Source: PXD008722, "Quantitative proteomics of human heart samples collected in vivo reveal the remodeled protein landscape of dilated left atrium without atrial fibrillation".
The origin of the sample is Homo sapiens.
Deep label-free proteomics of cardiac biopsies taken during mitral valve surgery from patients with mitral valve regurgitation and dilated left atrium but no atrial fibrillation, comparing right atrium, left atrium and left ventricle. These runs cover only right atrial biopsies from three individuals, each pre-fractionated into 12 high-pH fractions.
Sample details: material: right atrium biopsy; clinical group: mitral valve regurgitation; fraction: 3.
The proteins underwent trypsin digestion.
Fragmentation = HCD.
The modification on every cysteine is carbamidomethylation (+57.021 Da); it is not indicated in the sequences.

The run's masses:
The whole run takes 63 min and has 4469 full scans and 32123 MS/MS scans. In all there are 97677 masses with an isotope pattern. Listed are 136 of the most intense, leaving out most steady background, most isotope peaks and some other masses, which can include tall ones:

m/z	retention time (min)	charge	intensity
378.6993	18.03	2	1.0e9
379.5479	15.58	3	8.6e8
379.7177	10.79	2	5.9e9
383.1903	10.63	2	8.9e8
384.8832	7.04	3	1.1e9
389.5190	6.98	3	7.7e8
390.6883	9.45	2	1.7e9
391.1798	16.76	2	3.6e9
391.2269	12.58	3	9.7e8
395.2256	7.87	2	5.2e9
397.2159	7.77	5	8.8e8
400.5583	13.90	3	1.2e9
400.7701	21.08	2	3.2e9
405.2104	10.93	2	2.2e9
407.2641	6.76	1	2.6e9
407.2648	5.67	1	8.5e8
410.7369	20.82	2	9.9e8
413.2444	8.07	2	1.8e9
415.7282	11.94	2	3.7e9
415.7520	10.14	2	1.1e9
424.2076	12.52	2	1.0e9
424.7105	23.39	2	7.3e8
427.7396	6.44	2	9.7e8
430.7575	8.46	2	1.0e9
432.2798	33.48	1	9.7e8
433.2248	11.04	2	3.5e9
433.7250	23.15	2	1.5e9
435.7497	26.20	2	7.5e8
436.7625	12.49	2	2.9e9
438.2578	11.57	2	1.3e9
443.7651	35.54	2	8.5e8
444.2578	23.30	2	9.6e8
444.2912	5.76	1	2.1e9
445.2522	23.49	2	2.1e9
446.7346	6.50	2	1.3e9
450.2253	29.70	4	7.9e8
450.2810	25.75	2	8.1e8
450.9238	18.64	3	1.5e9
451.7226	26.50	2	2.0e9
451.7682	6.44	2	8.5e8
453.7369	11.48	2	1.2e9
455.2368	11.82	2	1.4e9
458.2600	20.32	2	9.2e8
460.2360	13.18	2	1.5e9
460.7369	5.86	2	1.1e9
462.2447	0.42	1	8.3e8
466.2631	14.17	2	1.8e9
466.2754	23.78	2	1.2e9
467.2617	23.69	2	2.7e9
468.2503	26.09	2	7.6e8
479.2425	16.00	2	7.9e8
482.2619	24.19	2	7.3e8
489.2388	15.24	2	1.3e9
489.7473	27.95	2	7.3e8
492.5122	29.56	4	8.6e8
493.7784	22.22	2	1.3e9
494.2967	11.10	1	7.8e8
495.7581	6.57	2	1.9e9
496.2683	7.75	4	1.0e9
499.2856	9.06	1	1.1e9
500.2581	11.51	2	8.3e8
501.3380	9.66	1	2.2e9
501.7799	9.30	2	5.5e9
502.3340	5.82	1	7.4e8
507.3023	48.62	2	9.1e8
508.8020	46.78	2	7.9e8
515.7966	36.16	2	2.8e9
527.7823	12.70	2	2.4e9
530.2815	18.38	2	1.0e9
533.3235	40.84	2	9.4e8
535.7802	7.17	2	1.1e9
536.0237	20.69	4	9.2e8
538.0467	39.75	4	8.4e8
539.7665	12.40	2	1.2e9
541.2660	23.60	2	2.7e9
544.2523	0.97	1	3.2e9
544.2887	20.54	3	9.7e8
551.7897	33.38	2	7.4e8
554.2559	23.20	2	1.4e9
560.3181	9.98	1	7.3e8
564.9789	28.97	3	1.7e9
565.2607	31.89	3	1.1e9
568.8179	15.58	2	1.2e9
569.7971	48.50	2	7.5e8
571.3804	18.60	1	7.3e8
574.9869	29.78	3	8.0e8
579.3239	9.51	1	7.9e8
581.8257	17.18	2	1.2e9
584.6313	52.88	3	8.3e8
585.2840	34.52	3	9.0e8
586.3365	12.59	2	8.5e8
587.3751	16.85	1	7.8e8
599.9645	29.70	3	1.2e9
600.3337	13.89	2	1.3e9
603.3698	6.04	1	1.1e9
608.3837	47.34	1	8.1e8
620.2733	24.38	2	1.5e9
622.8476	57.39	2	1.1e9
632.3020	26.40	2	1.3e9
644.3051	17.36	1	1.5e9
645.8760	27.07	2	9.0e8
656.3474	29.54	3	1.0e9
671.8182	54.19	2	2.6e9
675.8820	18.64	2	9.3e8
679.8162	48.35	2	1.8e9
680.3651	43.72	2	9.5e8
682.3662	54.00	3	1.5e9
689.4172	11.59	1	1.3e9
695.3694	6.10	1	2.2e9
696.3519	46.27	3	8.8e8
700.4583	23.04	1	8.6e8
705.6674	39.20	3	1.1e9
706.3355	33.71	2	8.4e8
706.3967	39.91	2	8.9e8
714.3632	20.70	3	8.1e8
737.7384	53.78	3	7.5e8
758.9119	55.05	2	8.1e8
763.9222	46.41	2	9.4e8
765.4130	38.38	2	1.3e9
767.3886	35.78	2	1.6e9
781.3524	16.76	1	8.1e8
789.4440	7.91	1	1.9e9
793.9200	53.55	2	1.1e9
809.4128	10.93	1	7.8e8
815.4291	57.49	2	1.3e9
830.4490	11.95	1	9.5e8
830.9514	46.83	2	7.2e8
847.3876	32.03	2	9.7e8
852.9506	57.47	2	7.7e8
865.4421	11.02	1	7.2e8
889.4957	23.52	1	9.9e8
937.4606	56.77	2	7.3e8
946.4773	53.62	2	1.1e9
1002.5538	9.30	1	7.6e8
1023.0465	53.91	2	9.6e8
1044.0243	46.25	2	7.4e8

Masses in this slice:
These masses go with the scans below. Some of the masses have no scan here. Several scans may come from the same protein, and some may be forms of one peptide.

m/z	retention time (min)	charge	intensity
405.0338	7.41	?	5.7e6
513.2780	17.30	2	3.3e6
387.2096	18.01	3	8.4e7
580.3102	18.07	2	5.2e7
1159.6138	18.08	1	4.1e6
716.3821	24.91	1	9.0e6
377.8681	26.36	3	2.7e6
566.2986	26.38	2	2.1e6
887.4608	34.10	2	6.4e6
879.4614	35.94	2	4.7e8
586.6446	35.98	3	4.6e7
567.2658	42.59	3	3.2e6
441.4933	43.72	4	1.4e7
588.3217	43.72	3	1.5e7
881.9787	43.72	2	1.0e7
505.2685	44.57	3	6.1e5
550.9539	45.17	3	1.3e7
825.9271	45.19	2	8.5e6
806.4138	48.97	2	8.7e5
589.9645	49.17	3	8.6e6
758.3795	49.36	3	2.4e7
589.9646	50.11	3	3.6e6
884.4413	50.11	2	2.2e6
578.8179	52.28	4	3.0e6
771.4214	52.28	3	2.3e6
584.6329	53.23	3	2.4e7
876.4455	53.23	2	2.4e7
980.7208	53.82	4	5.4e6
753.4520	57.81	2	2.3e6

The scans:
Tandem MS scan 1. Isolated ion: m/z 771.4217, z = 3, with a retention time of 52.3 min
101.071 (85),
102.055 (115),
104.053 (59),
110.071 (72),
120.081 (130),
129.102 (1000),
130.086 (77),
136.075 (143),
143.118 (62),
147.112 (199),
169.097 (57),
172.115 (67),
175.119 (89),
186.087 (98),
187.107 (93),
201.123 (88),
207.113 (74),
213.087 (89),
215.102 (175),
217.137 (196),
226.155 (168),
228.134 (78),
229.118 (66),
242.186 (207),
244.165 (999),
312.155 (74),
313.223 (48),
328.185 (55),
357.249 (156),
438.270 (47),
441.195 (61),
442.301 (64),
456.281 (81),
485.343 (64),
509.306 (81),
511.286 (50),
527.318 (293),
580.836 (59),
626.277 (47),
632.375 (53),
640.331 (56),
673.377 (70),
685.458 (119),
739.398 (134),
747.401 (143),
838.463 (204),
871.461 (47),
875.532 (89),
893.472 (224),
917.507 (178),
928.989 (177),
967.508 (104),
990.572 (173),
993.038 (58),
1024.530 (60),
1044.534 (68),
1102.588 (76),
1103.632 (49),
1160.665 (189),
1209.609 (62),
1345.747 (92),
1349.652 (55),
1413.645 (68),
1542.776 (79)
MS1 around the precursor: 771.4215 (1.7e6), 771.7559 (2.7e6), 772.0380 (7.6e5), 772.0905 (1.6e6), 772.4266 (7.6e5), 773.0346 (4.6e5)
Sequence: VDIKAPDVEGQGLDW(+3.99)SLKIPK, 0.90
Source protein: Neuroblast differentiation-associated protein AHNAK (AHNAK, Q09666)
Ion assignments: y1 (147.112), y2 (244.165), y3 (357.249), y4 (485.343), y6 (685.458), y7 (875.532), y7 2+ (438.270), y10 (1160.665), y10 2+ (580.836), y12 (1345.747), y12 2+ (673.377), y16 2+ (893.472), y17 2+ (928.989), y18 2+ (993.038), b2 (215.102), b3 (328.185), b4 (456.281), b5 (527.318), b7 (739.398), b8 (838.463), b9 (967.508), b10 (1024.530), b12 (1209.609), y1-H2O (129.102), y1-NH3 (130.086), y2-H2O (226.155), b5-H2O (509.306), a2 (187.107), AP internal (169.097), GQ internal (186.087), SL internal (201.123), PD internal (213.087), DI internal (229.118), IK internal (242.186), PDV internal (312.155), IKA internal (313.223), PDVE internal (441.195), SLKI internal (442.301), PDVEGQ internal (626.277), Imm-Q (101.071), Imm-E (102.055)

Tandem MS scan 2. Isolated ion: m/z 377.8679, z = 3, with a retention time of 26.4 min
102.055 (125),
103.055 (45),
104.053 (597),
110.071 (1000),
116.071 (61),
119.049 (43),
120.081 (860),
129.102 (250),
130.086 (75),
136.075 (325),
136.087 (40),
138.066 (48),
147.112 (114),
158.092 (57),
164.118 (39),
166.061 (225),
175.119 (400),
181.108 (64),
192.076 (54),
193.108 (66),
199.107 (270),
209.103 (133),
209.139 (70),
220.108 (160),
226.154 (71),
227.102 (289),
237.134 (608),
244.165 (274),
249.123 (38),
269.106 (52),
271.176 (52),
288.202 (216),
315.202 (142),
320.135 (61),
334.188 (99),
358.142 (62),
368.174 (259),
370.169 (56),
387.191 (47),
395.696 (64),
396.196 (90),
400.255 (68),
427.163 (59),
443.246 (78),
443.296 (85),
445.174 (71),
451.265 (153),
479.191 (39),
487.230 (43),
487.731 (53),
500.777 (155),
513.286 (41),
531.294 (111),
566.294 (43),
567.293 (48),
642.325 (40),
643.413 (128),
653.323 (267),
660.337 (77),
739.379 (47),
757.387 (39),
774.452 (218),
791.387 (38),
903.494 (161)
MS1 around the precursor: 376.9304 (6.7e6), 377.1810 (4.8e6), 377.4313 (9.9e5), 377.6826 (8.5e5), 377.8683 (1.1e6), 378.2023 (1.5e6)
Sequence: MPEMSIKAPK, 0.99
Source protein: Neuroblast differentiation-associated protein AHNAK (AHNAK, Q09666)
Ion assignments: y1 (147.112), y2 (244.165), y3 (315.202), y4 (443.296), y6 (643.413), y7 (774.452), y8 (903.494), y9 2+ (500.777), y9 3+ (334.188), b3 (358.142), y1-H2O (129.102), y1-NH3 (130.086), y2-H2O (226.154), y8-H2O 2+ (443.246), precursor 2+ (566.294), SIKA internal (400.255), PEMS internal (445.174), Imm-E (102.055), Imm-M (104.053)

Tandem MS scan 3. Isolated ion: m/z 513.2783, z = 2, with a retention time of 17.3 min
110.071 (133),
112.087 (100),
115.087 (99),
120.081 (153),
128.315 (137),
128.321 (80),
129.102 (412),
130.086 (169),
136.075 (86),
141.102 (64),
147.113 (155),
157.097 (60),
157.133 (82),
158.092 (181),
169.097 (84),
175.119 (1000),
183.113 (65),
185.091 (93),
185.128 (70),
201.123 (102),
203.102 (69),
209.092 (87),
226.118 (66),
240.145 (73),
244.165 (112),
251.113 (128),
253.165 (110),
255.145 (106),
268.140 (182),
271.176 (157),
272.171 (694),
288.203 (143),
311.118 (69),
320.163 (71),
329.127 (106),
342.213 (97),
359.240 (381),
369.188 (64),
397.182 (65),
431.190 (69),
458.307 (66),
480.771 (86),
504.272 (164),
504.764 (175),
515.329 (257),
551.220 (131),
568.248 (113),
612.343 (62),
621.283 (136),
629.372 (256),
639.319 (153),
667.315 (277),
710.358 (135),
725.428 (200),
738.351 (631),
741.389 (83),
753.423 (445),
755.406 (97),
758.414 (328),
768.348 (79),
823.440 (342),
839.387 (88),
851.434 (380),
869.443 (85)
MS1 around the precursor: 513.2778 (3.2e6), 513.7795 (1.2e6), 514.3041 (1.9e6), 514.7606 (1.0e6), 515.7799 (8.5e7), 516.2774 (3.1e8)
Sequence: (-17.03)-QRENGVALR, 0.99
Source protein: 4'-phosphopantetheine phosphatase (PANK4, Q9NVE7)
Ion assignments: y1 (175.119), y2 (288.203), y3 (359.240), y4 (458.307), y5 (515.329), y6 (629.372), y7 (758.414), b2 (268.140), b3 (397.182), b5 (568.248), b6 (667.315), b7 (738.351), b8 (851.434), y1-NH3 (158.092), y2-NH3 (271.176), y3-NH3 (342.213), y6-NH3 (612.343), y7-NH3 (741.389), b2-NH3 (251.113), b5-NH3 (551.220), a2 (240.145), a3 (369.188), a6 (639.319), a7 (710.358), a8 (823.440), precursor-H2O 2+ (504.272), precursor-NH3 2+ (504.764), GV-CO internal (129.102), GV internal (157.097), AL-CO internal (157.133), AL internal (185.128), Imm-R-NH3 (112.087)

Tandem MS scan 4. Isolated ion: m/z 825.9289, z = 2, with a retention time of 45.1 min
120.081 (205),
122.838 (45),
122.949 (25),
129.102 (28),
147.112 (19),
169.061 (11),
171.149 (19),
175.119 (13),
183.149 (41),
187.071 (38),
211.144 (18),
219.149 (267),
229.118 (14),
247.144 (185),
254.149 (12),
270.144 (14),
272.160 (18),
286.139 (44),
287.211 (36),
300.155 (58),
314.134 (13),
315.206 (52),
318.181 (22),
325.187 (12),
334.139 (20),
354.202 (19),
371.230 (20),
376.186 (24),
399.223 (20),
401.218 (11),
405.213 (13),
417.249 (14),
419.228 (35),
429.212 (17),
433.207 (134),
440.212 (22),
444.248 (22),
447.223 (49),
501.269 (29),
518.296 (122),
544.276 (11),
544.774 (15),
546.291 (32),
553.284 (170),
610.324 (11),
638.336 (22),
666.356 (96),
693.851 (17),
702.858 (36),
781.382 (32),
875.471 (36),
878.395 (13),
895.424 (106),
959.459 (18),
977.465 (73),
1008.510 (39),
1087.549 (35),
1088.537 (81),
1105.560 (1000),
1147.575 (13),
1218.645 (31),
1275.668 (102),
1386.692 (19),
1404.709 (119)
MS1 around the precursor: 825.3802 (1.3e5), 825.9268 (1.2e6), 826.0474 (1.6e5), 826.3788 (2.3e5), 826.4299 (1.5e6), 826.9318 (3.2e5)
Sequence: FVEGLPINDFSREK, 0.99
Source protein: Malate dehydrogenase, cytoplasmic (MDH1, P40925)
Ion assignments: y1 (147.112), y5 (666.356), y6 (781.382), y7 (895.424), y8 (1008.510), y9 (1105.560), y9 2+ (553.284), y10 (1218.645), y11 (1275.668), y11 2+ (638.336), y12 (1404.709), y12 2+ (702.858), b2 (247.144), b3 (376.186), b4 (433.207), b5 (546.291), y1-H2O (129.102), y7-NH3 (878.395), y9-H2O (1087.549), y9-NH3 (1088.537), y9-H2O 2+ (544.276), y9-NH3 2+ (544.774), y12-H2O (1386.692), y12-H2O 2+ (693.851), a2 (219.149), a4 (405.213), a5 (518.296), EG-H2O internal (169.061), LP-CO internal (183.149), EG internal (187.071), LP internal (211.144), VE internal (229.118), VEG internal (286.139), EGL internal (300.155), PIN internal (325.187), VEGL internal (399.223), PIND internal (440.212), Imm-F (120.081)

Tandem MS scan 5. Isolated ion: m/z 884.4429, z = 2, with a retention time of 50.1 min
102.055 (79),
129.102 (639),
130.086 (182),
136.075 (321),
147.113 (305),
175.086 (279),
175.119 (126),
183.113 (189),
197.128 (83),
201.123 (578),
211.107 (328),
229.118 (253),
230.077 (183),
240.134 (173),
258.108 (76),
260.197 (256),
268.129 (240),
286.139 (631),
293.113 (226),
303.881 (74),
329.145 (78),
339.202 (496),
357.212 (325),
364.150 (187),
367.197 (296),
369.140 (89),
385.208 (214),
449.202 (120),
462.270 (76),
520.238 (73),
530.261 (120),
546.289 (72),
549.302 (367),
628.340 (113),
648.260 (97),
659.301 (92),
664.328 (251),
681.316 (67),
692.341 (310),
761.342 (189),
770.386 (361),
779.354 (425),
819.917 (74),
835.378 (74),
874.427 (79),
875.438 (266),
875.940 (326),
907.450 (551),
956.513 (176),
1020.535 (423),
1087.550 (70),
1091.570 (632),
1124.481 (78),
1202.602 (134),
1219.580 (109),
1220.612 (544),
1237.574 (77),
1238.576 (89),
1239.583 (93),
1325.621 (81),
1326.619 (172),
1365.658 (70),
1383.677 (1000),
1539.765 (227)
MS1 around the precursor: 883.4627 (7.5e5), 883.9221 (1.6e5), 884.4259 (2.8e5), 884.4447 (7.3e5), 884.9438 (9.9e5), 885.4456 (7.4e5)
Sequence: EVGVYEALKDDSW(+15.99)LK, 0.90
Source protein: Malate dehydrogenase, cytoplasmic (MDH1, P40925)
Ion assignments: y1 (147.113), y2 (260.197), y3 (462.270), y4 (549.302), y5 (664.328), y6 (779.354), y7 (907.450), y8 (1020.535), y9 (1091.570), y9 2+ (546.289), y10 (1220.612), y11 (1383.677), y11 2+ (692.341), y13 (1539.765), y13 2+ (770.386), y14 2+ (819.917), b2 (229.118), b3 (286.139), b4 (385.208), b11 (1219.580), y1-H2O (129.102), y1-NH3 (130.086), y6-H2O (761.342), y10-H2O (1202.602), y11-H2O (1365.658), b2-H2O (211.107), b3-H2O (268.129), b4-H2O (367.197), b5-H2O (530.261), b6-H2O (659.301), a1 (102.055), a2 (201.123), a4 (357.212), precursor-H2O 2+ (875.438), YE internal (293.113), YEA internal (364.150), GVYE internal (449.202), Imm-Y (136.075), precursor-H2O 2+ M+1 (875.940)

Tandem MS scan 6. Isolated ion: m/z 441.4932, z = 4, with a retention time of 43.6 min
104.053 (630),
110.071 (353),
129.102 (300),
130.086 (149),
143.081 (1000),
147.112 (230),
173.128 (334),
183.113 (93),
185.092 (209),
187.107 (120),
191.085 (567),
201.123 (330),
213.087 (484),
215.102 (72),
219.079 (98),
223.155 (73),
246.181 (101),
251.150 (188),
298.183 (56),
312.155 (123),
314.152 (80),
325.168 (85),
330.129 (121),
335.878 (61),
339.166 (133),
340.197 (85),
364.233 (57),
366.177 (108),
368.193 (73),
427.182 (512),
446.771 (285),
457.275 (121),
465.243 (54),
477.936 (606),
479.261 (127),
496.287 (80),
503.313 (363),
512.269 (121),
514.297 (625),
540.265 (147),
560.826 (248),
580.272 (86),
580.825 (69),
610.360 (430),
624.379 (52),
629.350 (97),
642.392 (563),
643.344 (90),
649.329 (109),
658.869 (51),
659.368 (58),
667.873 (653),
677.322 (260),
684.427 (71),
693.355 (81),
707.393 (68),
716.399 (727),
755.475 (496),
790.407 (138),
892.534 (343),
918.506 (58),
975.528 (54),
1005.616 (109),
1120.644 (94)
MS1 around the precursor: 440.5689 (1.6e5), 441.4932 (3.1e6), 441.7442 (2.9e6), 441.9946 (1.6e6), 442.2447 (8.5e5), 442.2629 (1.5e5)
Sequence: ISMPDVDLHLKGPNVK, 0.99
Source protein: Neuroblast differentiation-associated protein AHNAK (AHNAK, Q09666)
Ion assignments: y1 (147.112), y2 (246.181), y4 (457.275), y5 (514.297), y6 (642.392), y7 (755.475), y8 (892.534), y8 2+ (446.771), y8 3+ (298.183), y9 (1005.616), y9 2+ (503.313), y9 3+ (335.878), y10 (1120.644), y10 2+ (560.826), y11 2+ (610.360), y12 2+ (667.873), y13 2+ (716.399), y13 3+ (477.936), b2 (201.123), y1-H2O (129.102), y1-NH3 (130.086), y12-H2O 2+ (658.869), y13-H2O 2+ (707.393), b2-H2O (183.113), b3-H2O (314.152), a2 (173.128), PD-CO internal (185.092), DV-CO internal (187.107), SM-CO internal (191.085), PD internal (213.087), DV internal (215.102), SM internal (219.079), LH-CO internal (223.155), LH internal (251.150), PDV internal (312.155), DVD internal (330.129), LHL internal (364.233), DLH internal (366.177), GPNV internal (368.193), PDVD internal (427.182), VDLH internal (465.243), DLHL internal (479.261), PDVDL internal (540.265), PDVDLH internal (677.322), Imm-M (104.053), Imm-H (110.071), y12-H2O 2+ M+1 (659.368)

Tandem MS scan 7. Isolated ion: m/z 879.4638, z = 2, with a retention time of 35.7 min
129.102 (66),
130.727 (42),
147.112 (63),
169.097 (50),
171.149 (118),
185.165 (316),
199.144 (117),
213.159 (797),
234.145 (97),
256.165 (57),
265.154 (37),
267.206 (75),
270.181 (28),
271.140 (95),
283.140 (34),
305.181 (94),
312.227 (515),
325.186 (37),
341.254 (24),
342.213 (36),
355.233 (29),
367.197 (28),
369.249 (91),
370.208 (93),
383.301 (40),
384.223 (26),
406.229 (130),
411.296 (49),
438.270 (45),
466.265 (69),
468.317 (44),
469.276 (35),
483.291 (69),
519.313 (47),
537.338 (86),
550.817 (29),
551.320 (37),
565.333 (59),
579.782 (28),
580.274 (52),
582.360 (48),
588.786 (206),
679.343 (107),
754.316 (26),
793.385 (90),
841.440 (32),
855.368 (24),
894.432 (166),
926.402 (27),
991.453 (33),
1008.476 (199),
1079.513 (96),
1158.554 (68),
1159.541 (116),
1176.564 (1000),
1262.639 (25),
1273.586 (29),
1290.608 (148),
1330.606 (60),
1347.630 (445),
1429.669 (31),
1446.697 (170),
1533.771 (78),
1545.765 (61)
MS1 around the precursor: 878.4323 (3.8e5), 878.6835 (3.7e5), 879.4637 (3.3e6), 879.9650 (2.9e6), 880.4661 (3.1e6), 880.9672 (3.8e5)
Sequence: VIVVGNPANTNCLTASK, 0.99
Source protein: Malate dehydrogenase, cytoplasmic (MDH1, P40925)
Ion assignments: y1 (147.112), y2 (234.145), y3 (305.181), y4 (406.229), y5 (519.313), y6 (679.343), y7 (793.385), y8 (894.432), y9 (1008.476), y10 (1079.513), y11 (1176.564), y11 2+ (588.786), y12 (1290.608), y13 (1347.630), y14 (1446.697), y15 (1545.765), b2 (213.159), b3 (312.227), b4 (411.296), b5 (468.317), b6 (582.360), y1-H2O (129.102), y9-NH3 (991.453), y11-H2O (1158.554), y11-NH3 (1159.541), y11-H2O 2+ (579.782), y11-NH3 2+ (580.274), y12-NH3 (1273.586), y13-NH3 (1330.606), y14-NH3 (1429.669), b6-NH3 (565.333), a2 (185.165), a4 (383.301), PA internal (169.097), VV-CO internal (171.149), VV internal (199.144), VVG internal (256.165), VGN internal (271.140), NPA internal (283.140), IVVG internal (369.249), VVGN internal (370.208)

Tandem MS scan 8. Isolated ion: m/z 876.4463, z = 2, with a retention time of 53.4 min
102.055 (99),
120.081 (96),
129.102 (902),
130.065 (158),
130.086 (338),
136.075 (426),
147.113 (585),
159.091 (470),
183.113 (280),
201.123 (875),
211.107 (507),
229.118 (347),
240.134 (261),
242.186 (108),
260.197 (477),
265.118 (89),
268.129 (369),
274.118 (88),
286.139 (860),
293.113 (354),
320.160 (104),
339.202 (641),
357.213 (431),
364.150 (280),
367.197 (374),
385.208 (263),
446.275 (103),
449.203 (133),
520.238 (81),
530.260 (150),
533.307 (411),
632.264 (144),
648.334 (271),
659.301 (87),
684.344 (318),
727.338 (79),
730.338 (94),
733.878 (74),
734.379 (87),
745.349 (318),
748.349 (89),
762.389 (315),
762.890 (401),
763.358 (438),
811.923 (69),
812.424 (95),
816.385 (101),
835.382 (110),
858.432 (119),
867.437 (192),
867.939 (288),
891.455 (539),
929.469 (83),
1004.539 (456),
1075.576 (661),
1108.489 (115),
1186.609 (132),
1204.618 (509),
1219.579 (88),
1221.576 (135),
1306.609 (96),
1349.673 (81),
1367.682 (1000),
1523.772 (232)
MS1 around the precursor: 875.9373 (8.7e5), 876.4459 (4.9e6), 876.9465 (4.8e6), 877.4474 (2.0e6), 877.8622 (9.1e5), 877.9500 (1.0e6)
Compared with scan 5, the neutral mass is about 15.99 Da lighter. Recurring here: that scan's b2, b3, b4, b11, y1 and y2. Moved by the same mass: scan 5's y3 to 446.275, y4 to 533.307, y5 to 648.334, y6 to 763.358, y7 to 891.455.
Sequence: EVGVYEALKDDSWLK, 0.99
Source protein: Malate dehydrogenase, cytoplasmic (MDH1, P40925)
Ion assignments: y1 (147.113), y2 (260.197), y3 (446.275), y4 (533.307), y5 (648.334), y6 (763.358), y7 (891.455), y8 (1004.539), y9 (1075.576), y10 (1204.618), y11 (1367.682), y11 2+ (684.344), y12 2+ (733.878), y13 (1523.772), y13 2+ (762.389), y14 2+ (811.923), b2 (229.118), b3 (286.139), b4 (385.208), b7 (748.349), b11 (1219.579), b12 (1306.609), y1-H2O (129.102), y1-NH3 (130.086), y2-H2O (242.186), y6-H2O (745.349), y10-H2O (1186.609), y11-H2O (1349.673), b2-H2O (211.107), b3-H2O (268.129), b4-H2O (367.197), b5-H2O (530.260), b6-H2O (659.301), b7-H2O (730.338), a1 (102.055), a2 (201.123), a4 (357.213), precursor-H2O 2+ (867.437), precursor-NH3 2+ (867.939), YE-CO internal (265.118), SW internal (274.118), YE internal (293.113), GVY internal (320.160), YEA internal (364.150), GVYE internal (449.203), Imm-Y (136.075), Imm-W (159.091), y12 2+ M+1 (734.379), y13 2+ M+1 (762.890), y14 2+ M+1 (812.424)

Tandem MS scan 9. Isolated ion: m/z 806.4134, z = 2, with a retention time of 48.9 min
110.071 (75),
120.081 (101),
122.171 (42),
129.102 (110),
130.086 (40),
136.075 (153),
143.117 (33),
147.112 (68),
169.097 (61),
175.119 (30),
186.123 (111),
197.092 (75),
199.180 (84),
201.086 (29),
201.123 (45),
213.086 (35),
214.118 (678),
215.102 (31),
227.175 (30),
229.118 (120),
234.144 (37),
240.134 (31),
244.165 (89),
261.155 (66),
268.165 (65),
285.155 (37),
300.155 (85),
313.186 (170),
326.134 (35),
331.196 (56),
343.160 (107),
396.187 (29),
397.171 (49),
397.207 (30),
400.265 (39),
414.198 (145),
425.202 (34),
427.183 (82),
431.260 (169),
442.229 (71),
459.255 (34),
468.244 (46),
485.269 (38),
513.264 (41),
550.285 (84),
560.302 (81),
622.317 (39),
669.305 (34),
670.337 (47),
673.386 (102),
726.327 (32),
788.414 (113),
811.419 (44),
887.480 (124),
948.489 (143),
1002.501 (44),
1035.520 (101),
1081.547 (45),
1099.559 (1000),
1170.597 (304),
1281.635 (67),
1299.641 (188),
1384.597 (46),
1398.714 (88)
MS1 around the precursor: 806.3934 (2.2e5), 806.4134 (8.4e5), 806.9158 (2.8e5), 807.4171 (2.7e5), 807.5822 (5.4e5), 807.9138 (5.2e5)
Sequence: VNVEAPDVN(+0.98)LEGLGGK, 0.99
Source protein: Neuroblast differentiation-associated protein AHNAK (AHNAK, Q09666)
Ion assignments: y1 (147.112), y3 (261.155), y5 (431.260), y6 (560.302), y7 (673.386), y8 (788.414), y9 (887.480), y10 (1002.501), y11 (1099.559), y11 2+ (550.285), y12 (1170.597), y13 (1299.641), y14 (1398.714), b2 (214.118), b3 (313.186), b4 (442.229), b5 (513.264), y1-H2O (129.102), y1-NH3 (130.086), y11-H2O (1081.547), y13-H2O (1281.635), b2-NH3 (197.092), b4-NH3 (425.202), a2 (186.123), a5 (485.269), AP internal (169.097), EA internal (201.086), VE-CO internal (201.123), PD internal (213.086), DV internal (215.102), VE internal (229.118), GLGG internal (285.155), VEA internal (300.155), NVE internal (343.160), VEAP internal (397.207), NVEA internal (414.198), PDVN(+0.98) internal (427.183), PDVN(+0.98)LE internal (669.305)

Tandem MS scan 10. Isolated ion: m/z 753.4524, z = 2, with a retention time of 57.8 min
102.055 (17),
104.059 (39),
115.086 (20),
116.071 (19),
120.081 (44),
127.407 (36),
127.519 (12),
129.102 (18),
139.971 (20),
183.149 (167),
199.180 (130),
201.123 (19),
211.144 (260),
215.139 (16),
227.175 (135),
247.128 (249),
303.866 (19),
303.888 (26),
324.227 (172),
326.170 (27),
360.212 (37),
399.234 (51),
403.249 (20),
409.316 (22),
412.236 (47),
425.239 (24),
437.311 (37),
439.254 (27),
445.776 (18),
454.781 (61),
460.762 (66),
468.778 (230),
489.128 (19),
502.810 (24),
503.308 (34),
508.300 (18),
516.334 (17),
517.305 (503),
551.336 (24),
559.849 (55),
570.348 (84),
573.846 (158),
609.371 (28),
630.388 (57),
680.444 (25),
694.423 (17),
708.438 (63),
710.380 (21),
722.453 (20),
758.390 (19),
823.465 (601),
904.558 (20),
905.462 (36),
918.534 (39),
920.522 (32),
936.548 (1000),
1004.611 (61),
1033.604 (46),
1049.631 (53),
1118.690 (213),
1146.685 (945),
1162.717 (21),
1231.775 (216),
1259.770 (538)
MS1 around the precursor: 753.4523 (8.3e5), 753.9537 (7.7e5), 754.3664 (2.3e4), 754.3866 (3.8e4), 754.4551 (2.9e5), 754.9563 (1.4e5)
Sequence: LERPLVDLPLLLD, 0.99
Source protein: 4'-phosphopantetheine phosphatase (PANK4, Q9NVE7)
Ion assignments: y2 (247.128), y3 (360.212), y5 (570.348), b3 (399.234), b5 (609.371), b6 (708.438), b7 (823.465), b7 2+ (412.236), b8 (936.548), b8 2+ (468.778), b9 (1033.604), b9 2+ (517.305), b10 (1146.685), b10 2+ (573.846), b11 (1259.770), b11 2+ (630.388), b8-H2O (918.534), b9-H2O 2+ (508.300), a2 (215.139), a6 (680.444), a10 (1118.690), a11 (1231.775), PL-CO internal (183.149), LL-CO internal (199.180), PL internal (211.144), LL internal (227.175), LPL internal (324.227), DLP internal (326.170), PLVD internal (425.239), LPLL internal (437.311), DLPL internal (439.254), Imm-E (102.055)

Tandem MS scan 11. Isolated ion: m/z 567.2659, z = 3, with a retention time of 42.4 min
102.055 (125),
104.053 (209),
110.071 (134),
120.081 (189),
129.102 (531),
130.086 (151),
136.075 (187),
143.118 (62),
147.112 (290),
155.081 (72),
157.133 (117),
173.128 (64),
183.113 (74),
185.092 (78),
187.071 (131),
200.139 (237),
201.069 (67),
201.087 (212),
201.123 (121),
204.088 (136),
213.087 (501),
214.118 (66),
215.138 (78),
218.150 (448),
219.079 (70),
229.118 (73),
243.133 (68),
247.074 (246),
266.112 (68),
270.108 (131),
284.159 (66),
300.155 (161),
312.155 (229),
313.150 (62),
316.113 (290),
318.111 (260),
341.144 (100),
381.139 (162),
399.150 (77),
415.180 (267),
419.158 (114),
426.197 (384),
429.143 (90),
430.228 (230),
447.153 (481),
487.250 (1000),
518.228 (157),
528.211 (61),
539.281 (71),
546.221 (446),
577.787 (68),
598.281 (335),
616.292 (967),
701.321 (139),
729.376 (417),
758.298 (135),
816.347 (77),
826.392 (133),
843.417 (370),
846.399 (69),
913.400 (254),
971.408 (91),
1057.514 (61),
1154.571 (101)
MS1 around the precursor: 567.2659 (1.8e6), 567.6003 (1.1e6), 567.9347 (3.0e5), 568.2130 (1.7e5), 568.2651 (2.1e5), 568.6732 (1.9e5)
Sequence: MDAEVPDVNIEGPDAK, 0.99
Source protein: Neuroblast differentiation-associated protein AHNAK (AHNAK, Q09666)
Ion assignments: y1 (147.112), y2 (218.150), y4 (430.228), y5 (487.250), y6 (616.292), y7 (729.376), y8 (843.417), y10 (1057.514), y11 (1154.571), y11 2+ (577.787), b2 (247.074), b3 (318.111), b4 (447.153), b5 (546.221), b7 (758.298), b9 (971.408), y1-H2O (129.102), y1-NH3 (130.086), y2-H2O (200.139), y2-NH3 (201.123), y6-H2O (598.281), y8-NH3 (826.392), b4-H2O (429.143), b5-H2O (528.211), a2 (219.079), a4 (419.158), a5 (518.228), GP internal (155.081), PD-CO internal (185.092), DA internal (187.071), AE internal (201.087), PD internal (213.087), VN internal (214.118), IE-CO internal (215.138), EV internal (229.118), IE internal (243.133), GPD internal (270.108), AEV internal (300.155), VPD internal (312.155), DAE internal (316.113), GPDA internal (341.144), EGPD internal (399.150), DAEV internal (415.180), PDVN internal (426.197), PDVNI internal (539.281), Imm-E (102.055), Imm-M (104.053)

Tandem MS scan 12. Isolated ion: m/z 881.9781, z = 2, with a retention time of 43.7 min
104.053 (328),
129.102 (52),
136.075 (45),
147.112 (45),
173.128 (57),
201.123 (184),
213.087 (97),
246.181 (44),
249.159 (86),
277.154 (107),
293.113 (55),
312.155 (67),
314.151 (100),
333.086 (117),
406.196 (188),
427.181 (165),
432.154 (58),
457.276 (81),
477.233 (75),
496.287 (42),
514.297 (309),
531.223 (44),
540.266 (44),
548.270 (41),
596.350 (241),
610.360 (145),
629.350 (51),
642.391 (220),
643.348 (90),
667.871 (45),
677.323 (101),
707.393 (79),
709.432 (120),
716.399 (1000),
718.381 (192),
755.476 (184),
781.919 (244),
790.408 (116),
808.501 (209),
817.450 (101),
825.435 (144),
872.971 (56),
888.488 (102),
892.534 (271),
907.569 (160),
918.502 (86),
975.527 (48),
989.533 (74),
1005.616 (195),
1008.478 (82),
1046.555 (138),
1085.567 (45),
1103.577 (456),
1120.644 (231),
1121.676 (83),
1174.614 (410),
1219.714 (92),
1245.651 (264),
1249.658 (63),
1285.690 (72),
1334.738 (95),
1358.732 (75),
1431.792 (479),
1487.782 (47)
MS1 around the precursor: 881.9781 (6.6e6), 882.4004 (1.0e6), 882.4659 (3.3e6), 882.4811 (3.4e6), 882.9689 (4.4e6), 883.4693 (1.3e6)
Same neutral mass as scan 6, at another charge and at about the same time. Recurring here: that scan's y6, y7, y8, y9, y10, y11 2+, y12 2+ and y13 2+.
Sequence: ISMPDVDLHLKGPNVK, 0.99
Source protein: Neuroblast differentiation-associated protein AHNAK (AHNAK, Q09666)
Ion assignments: y1 (147.112), y2 (246.181), y4 (457.276), y5 (514.297), y6 (642.391), y7 (755.476), y8 (892.534), y9 (1005.616), y10 (1120.644), y11 (1219.714), y11 2+ (610.360), y12 (1334.738), y12 2+ (667.871), y13 (1431.792), y13 2+ (716.399), y14 2+ (781.919), y15 2+ (825.435), b2 (201.123), b9 (1008.478), b11 (1249.658), y1-H2O (129.102), y13-H2O 2+ (707.393), b3-H2O (314.151), a2 (173.128), precursor-H2O 2+ (872.971), PD internal (213.087), PDV internal (312.155), PDVD internal (427.181), PDVDL internal (540.266), PDVDLH internal (677.323), Imm-M (104.053)
Probably co-isolated: IYELAAGGTAVGTGLNTR (2+, m/z 882.47): b2 (277.154), b3 (406.196), y7 (718.381), y8 (817.450), y9 (888.488), y10 (989.533), b11 (1046.555), b12 (1103.577), y13 (1174.614), y14 (1245.651), y15 (1358.732), y16 (1487.782)

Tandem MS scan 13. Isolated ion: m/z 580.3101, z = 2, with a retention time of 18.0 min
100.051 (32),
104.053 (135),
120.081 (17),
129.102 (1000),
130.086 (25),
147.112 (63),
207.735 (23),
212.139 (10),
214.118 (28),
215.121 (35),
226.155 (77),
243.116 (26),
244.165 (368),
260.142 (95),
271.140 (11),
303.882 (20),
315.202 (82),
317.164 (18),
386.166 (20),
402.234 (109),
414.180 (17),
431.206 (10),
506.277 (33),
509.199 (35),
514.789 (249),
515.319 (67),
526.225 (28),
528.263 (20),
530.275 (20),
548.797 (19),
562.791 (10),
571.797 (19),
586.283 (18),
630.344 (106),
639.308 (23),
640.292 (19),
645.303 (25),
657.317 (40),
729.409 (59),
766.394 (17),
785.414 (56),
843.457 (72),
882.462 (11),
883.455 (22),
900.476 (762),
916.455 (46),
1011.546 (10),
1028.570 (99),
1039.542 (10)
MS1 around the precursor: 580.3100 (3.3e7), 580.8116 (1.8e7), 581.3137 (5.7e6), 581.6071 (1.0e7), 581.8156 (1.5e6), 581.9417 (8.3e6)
Sequence: MKGNVDISAPK, 0.99
Source protein: Neuroblast differentiation-associated protein AHNAK (AHNAK, Q09666)
Ion assignments: y1 (147.112), y2 (244.165), y3 (315.202), y4 (402.234), y5 (515.319), y6 (630.344), y7 (729.409), y8 (843.457), y9 (900.476), y10 (1028.570), y10 2+ (514.789), b2 (260.142), b3 (317.164), b4 (431.206), b5 (530.275), b6 (645.303), b9 (916.455), y1-H2O (129.102), y1-NH3 (130.086), y2-H2O (226.155), y9-H2O (882.462), y9-NH3 (883.455), y10-NH3 (1011.546), y10-NH3 2+ (506.277), b2-NH3 (243.116), b4-NH3 (414.180), precursor-NH3 2+ (571.797), NV internal (214.118), GNV internal (271.140), GNVD internal (386.166), Imm-M (104.053)

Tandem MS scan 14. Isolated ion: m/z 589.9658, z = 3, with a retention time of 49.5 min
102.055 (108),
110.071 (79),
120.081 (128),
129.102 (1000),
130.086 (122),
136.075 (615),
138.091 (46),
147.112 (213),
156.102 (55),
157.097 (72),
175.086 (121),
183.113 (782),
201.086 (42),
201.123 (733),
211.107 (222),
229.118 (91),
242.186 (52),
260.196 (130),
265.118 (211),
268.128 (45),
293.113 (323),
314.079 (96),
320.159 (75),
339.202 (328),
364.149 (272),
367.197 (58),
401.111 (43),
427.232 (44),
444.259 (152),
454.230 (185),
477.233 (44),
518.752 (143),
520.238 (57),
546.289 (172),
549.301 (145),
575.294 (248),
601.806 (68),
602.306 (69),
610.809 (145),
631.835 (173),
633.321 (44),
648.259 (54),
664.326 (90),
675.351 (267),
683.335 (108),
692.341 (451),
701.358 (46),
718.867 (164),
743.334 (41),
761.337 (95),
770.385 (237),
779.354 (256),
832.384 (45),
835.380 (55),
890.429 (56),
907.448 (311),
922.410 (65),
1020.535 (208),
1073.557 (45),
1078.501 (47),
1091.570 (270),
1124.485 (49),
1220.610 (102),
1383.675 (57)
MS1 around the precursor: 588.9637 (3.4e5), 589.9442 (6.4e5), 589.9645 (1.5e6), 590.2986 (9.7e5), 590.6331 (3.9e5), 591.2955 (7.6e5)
Same neutral mass as scan 5, in a different charge state. The peaks in common include scan 5's y7, y8, y9, y9 2+, y10, y11, y11 2+ and y13 2+.
Sequence: EVGVYEALKDDSW(+15.99)LK, 0.75
Source protein: Malate dehydrogenase, cytoplasmic (MDH1, P40925), if the peptide is right
Ion assignments: y1 (147.112), y2 (260.196), y4 (549.301), y5 (664.326), y6 (779.354), y7 (907.448), y7 2+ (454.230), y8 (1020.535), y9 (1091.570), y9 2+ (546.289), y10 (1220.610), y10 2+ (610.809), y11 (1383.675), y11 2+ (692.341), y13 2+ (770.385), b2 (229.118), y1-H2O (129.102), y1-NH3 (130.086), y2-H2O (242.186), y3-H2O (444.259), y6-H2O (761.337), y7-NH3 (890.429), y9-H2O (1073.557), y10-H2O 2+ (601.806), y11-H2O 2+ (683.335), b2-H2O (211.107), b3-H2O (268.128), b4-H2O (367.197), a1 (102.055), a2 (201.123), VG internal (157.097), EA internal (201.086), YE-CO internal (265.118), YE internal (293.113), GVY internal (320.159), YEA internal (364.149), YEAL internal (477.233), Imm-Y (136.075), y10-H2O 2+ M+1 (602.306)

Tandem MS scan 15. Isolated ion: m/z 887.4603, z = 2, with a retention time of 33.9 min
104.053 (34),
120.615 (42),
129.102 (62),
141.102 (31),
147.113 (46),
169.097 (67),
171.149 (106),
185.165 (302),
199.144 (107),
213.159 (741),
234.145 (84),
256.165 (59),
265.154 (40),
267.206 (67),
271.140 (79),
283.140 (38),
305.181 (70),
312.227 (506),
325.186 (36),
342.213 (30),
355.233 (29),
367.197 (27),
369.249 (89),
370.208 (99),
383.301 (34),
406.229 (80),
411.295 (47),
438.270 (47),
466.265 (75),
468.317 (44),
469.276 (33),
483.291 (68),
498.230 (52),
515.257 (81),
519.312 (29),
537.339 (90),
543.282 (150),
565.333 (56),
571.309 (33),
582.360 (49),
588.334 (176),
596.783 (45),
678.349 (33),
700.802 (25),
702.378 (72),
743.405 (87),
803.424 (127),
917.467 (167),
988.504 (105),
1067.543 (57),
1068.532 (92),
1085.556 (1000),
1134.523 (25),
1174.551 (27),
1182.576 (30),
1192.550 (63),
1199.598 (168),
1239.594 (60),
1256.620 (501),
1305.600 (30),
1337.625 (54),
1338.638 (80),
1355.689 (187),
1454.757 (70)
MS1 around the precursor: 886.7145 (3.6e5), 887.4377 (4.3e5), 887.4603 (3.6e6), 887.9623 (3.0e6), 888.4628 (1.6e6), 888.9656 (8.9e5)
Relative to scan 7, the neutral mass is about 15.99 Da heavier. Recurring here: that scan's b4, b5, b6, y1, y2, y3, y4 and y5. Shifted by that mass, divided by the ion's charge: that scan's y11 to 1192.550, y11 2+ to 596.783.
Sequence: VIVVGNP(+15.99)ANTNCLTASK, 0.70
Source protein: Malate dehydrogenase, cytoplasmic (MDH1, P40925), if the peptide is right
Ion assignments: y1 (147.113), y2 (234.145), y3 (305.181), y4 (406.229), y5 (519.312), y11 (1192.550), y11 2+ (596.783), b2 (213.159), b3 (312.227), b4 (411.295), b5 (468.317), b6 (582.360), y1-H2O (129.102), y11-H2O (1174.551), b6-NH3 (565.333), a2 (185.165), a4 (383.301), VVG internal (256.165), VGN internal (271.140), IVVG internal (369.249), VVGN internal (370.208)

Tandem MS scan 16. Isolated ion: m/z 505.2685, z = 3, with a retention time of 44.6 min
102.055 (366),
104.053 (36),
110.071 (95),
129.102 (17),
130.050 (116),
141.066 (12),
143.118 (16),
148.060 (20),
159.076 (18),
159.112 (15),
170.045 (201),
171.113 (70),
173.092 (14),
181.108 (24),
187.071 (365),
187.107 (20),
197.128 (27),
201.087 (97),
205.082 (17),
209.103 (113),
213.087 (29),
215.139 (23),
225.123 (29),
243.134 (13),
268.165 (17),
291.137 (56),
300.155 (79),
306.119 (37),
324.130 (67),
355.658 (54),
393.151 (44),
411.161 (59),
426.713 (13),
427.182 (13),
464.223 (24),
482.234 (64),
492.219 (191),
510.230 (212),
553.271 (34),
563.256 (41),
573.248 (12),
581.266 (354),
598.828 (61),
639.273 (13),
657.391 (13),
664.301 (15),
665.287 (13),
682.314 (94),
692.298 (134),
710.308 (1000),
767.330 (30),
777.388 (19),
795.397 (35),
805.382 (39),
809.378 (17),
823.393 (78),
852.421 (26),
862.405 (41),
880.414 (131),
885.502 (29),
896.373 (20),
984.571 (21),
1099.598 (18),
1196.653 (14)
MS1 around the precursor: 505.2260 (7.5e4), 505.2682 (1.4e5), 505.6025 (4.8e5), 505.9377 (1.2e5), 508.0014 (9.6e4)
Sequence: VSMPDVDLN(+0.98)LKGPK, 0.35
Source protein: Neuroblast differentiation-associated protein AHNAK (AHNAK, Q09666), if the peptide is right
Ion assignments: y6 (657.391), y8 (885.502), y9 (984.571), y10 (1099.598), y11 (1196.653), y11 2+ (598.828), b2 (187.107), y1-H2O (129.102), a2 (159.112), Imm-M (104.053)

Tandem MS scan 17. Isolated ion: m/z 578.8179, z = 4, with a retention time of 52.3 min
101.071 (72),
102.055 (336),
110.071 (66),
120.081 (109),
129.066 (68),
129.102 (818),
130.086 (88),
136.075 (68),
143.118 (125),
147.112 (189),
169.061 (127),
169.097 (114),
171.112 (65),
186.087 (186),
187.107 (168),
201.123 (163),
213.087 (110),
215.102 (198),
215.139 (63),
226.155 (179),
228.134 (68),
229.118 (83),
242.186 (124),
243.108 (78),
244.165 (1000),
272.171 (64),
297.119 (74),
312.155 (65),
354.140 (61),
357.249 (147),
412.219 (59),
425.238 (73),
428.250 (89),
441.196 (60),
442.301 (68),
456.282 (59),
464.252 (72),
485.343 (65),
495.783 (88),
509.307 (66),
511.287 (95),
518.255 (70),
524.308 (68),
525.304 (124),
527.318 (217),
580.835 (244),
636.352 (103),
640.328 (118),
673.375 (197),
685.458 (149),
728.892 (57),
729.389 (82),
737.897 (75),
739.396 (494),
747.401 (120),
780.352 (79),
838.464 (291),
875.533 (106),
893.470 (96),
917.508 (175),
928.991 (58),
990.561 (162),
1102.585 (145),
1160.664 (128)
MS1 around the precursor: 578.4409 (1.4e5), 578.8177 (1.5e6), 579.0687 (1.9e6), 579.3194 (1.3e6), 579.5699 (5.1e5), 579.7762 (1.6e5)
Same neutral mass as scan 1, at another charge and at about the same time. Recurring here: scan 1's y4, y6, y7, y10, y10 2+, y12 2+, y16 2+ and y17 2+.
Sequence: VDIKAPDVEGQGLDW(+3.99)SLKIPK, 0.90
Source protein: Neuroblast differentiation-associated protein AHNAK (AHNAK, Q09666)
Ion assignments: y1 (147.112), y2 (244.165), y3 (357.249), y4 (485.343), y6 (685.458), y7 (875.533), y8 (990.561), y8 2+ (495.783), y10 (1160.664), y10 2+ (580.835), y12 2+ (673.375), y13 2+ (737.897), y16 2+ (893.470), y17 2+ (928.991), b2 (215.102), b4 (456.282), b5 (527.318), b7 (739.396), b8 (838.464), y1-H2O (129.102), y1-NH3 (130.086), y2-H2O (226.155), y11-NH3 2+ (636.352), y13-H2O 2+ (728.892), y13-NH3 2+ (729.389), b5-H2O (509.307), a2 (187.107), GL-CO internal (143.118), AP internal (169.097), GL internal (171.112), GQ internal (186.087), SL internal (201.123), PD internal (213.087), DI internal (229.118), IK internal (242.186), GQG internal (243.108), PDV internal (312.155), KAPD internal (412.219), DIKA internal (428.250), PDVE internal (441.196), SLKI internal (442.301), Imm-Q (101.071), Imm-E (102.055)

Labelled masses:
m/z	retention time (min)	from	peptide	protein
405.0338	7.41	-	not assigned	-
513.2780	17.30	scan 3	(-17.03)-QRENGVALR	PANK4
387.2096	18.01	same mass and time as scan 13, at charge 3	MKGNVDISAPK	AHNAK
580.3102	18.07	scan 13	MKGNVDISAPK	AHNAK
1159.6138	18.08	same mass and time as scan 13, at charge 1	MKGNVDISAPK	AHNAK
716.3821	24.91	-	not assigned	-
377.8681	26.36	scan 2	MPEMSIKAPK	AHNAK
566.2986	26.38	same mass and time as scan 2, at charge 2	MPEMSIKAPK	AHNAK
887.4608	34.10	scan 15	VIVVGNP(+15.99)ANTNCLTASK (uncertain)	MDH1, if the peptide is right
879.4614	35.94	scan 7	VIVVGNPANTNCLTASK	MDH1
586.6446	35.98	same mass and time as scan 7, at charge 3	VIVVGNPANTNCLTASK	MDH1
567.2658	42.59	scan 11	MDAEVPDVNIEGPDAK	AHNAK
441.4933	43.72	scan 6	ISMPDVDLHLKGPNVK	AHNAK
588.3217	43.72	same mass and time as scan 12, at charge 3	ISMPDVDLHLKGPNVK	AHNAK
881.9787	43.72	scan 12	ISMPDVDLHLKGPNVK	AHNAK
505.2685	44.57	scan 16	VSMPDVDLN(+0.98)LKGPK (only a guess)	AHNAK, if the peptide is right
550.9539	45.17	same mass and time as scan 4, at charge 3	FVEGLPINDFSREK	MDH1
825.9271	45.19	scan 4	FVEGLPINDFSREK	MDH1
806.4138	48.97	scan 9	VNVEAPDVN(+0.98)LEGLGGK	AHNAK
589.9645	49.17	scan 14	EVGVYEALKDDSW(+15.99)LK (uncertain)	MDH1, if the peptide is right
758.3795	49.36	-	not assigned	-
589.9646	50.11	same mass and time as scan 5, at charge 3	EVGVYEALKDDSW(+15.99)LK	MDH1
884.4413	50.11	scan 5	EVGVYEALKDDSW(+15.99)LK	MDH1
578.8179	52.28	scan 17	VDIKAPDVEGQGLDW(+3.99)SLKIPK	AHNAK
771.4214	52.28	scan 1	VDIKAPDVEGQGLDW(+3.99)SLKIPK	AHNAK
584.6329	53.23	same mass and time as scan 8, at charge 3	EVGVYEALKDDSWLK	MDH1
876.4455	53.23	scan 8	EVGVYEALKDDSWLK	MDH1
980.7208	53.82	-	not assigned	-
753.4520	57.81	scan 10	LERPLVDLPLLLD	PANK4

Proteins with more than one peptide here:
- Scans 1, 2, 6, 9, 11, 12, 13 and 17: 6 peptides of Neuroblast differentiation-associated protein AHNAK (AHNAK, Q09666). These scans cover residues 664-679, 818-833, 1081-1091, 1108-1128, 1418-1433 and 4711-4720 of its 5890 residues. Scan 16 may belong here too.
- Scans 3 and 10: 2 peptides of 4'-phosphopantetheine phosphatase (PANK4, Q9NVE7). These scans cover residues 415-427 and 528-536 of its 773 residues.
- Scans 4, 5, 7 and 8: 3 peptides of Malate dehydrogenase, cytoplasmic (MDH1, P40925). These scans cover residues 126-142, 206-220 and 299-312 of its 334 residues. Scans 14 and 15 may belong here too.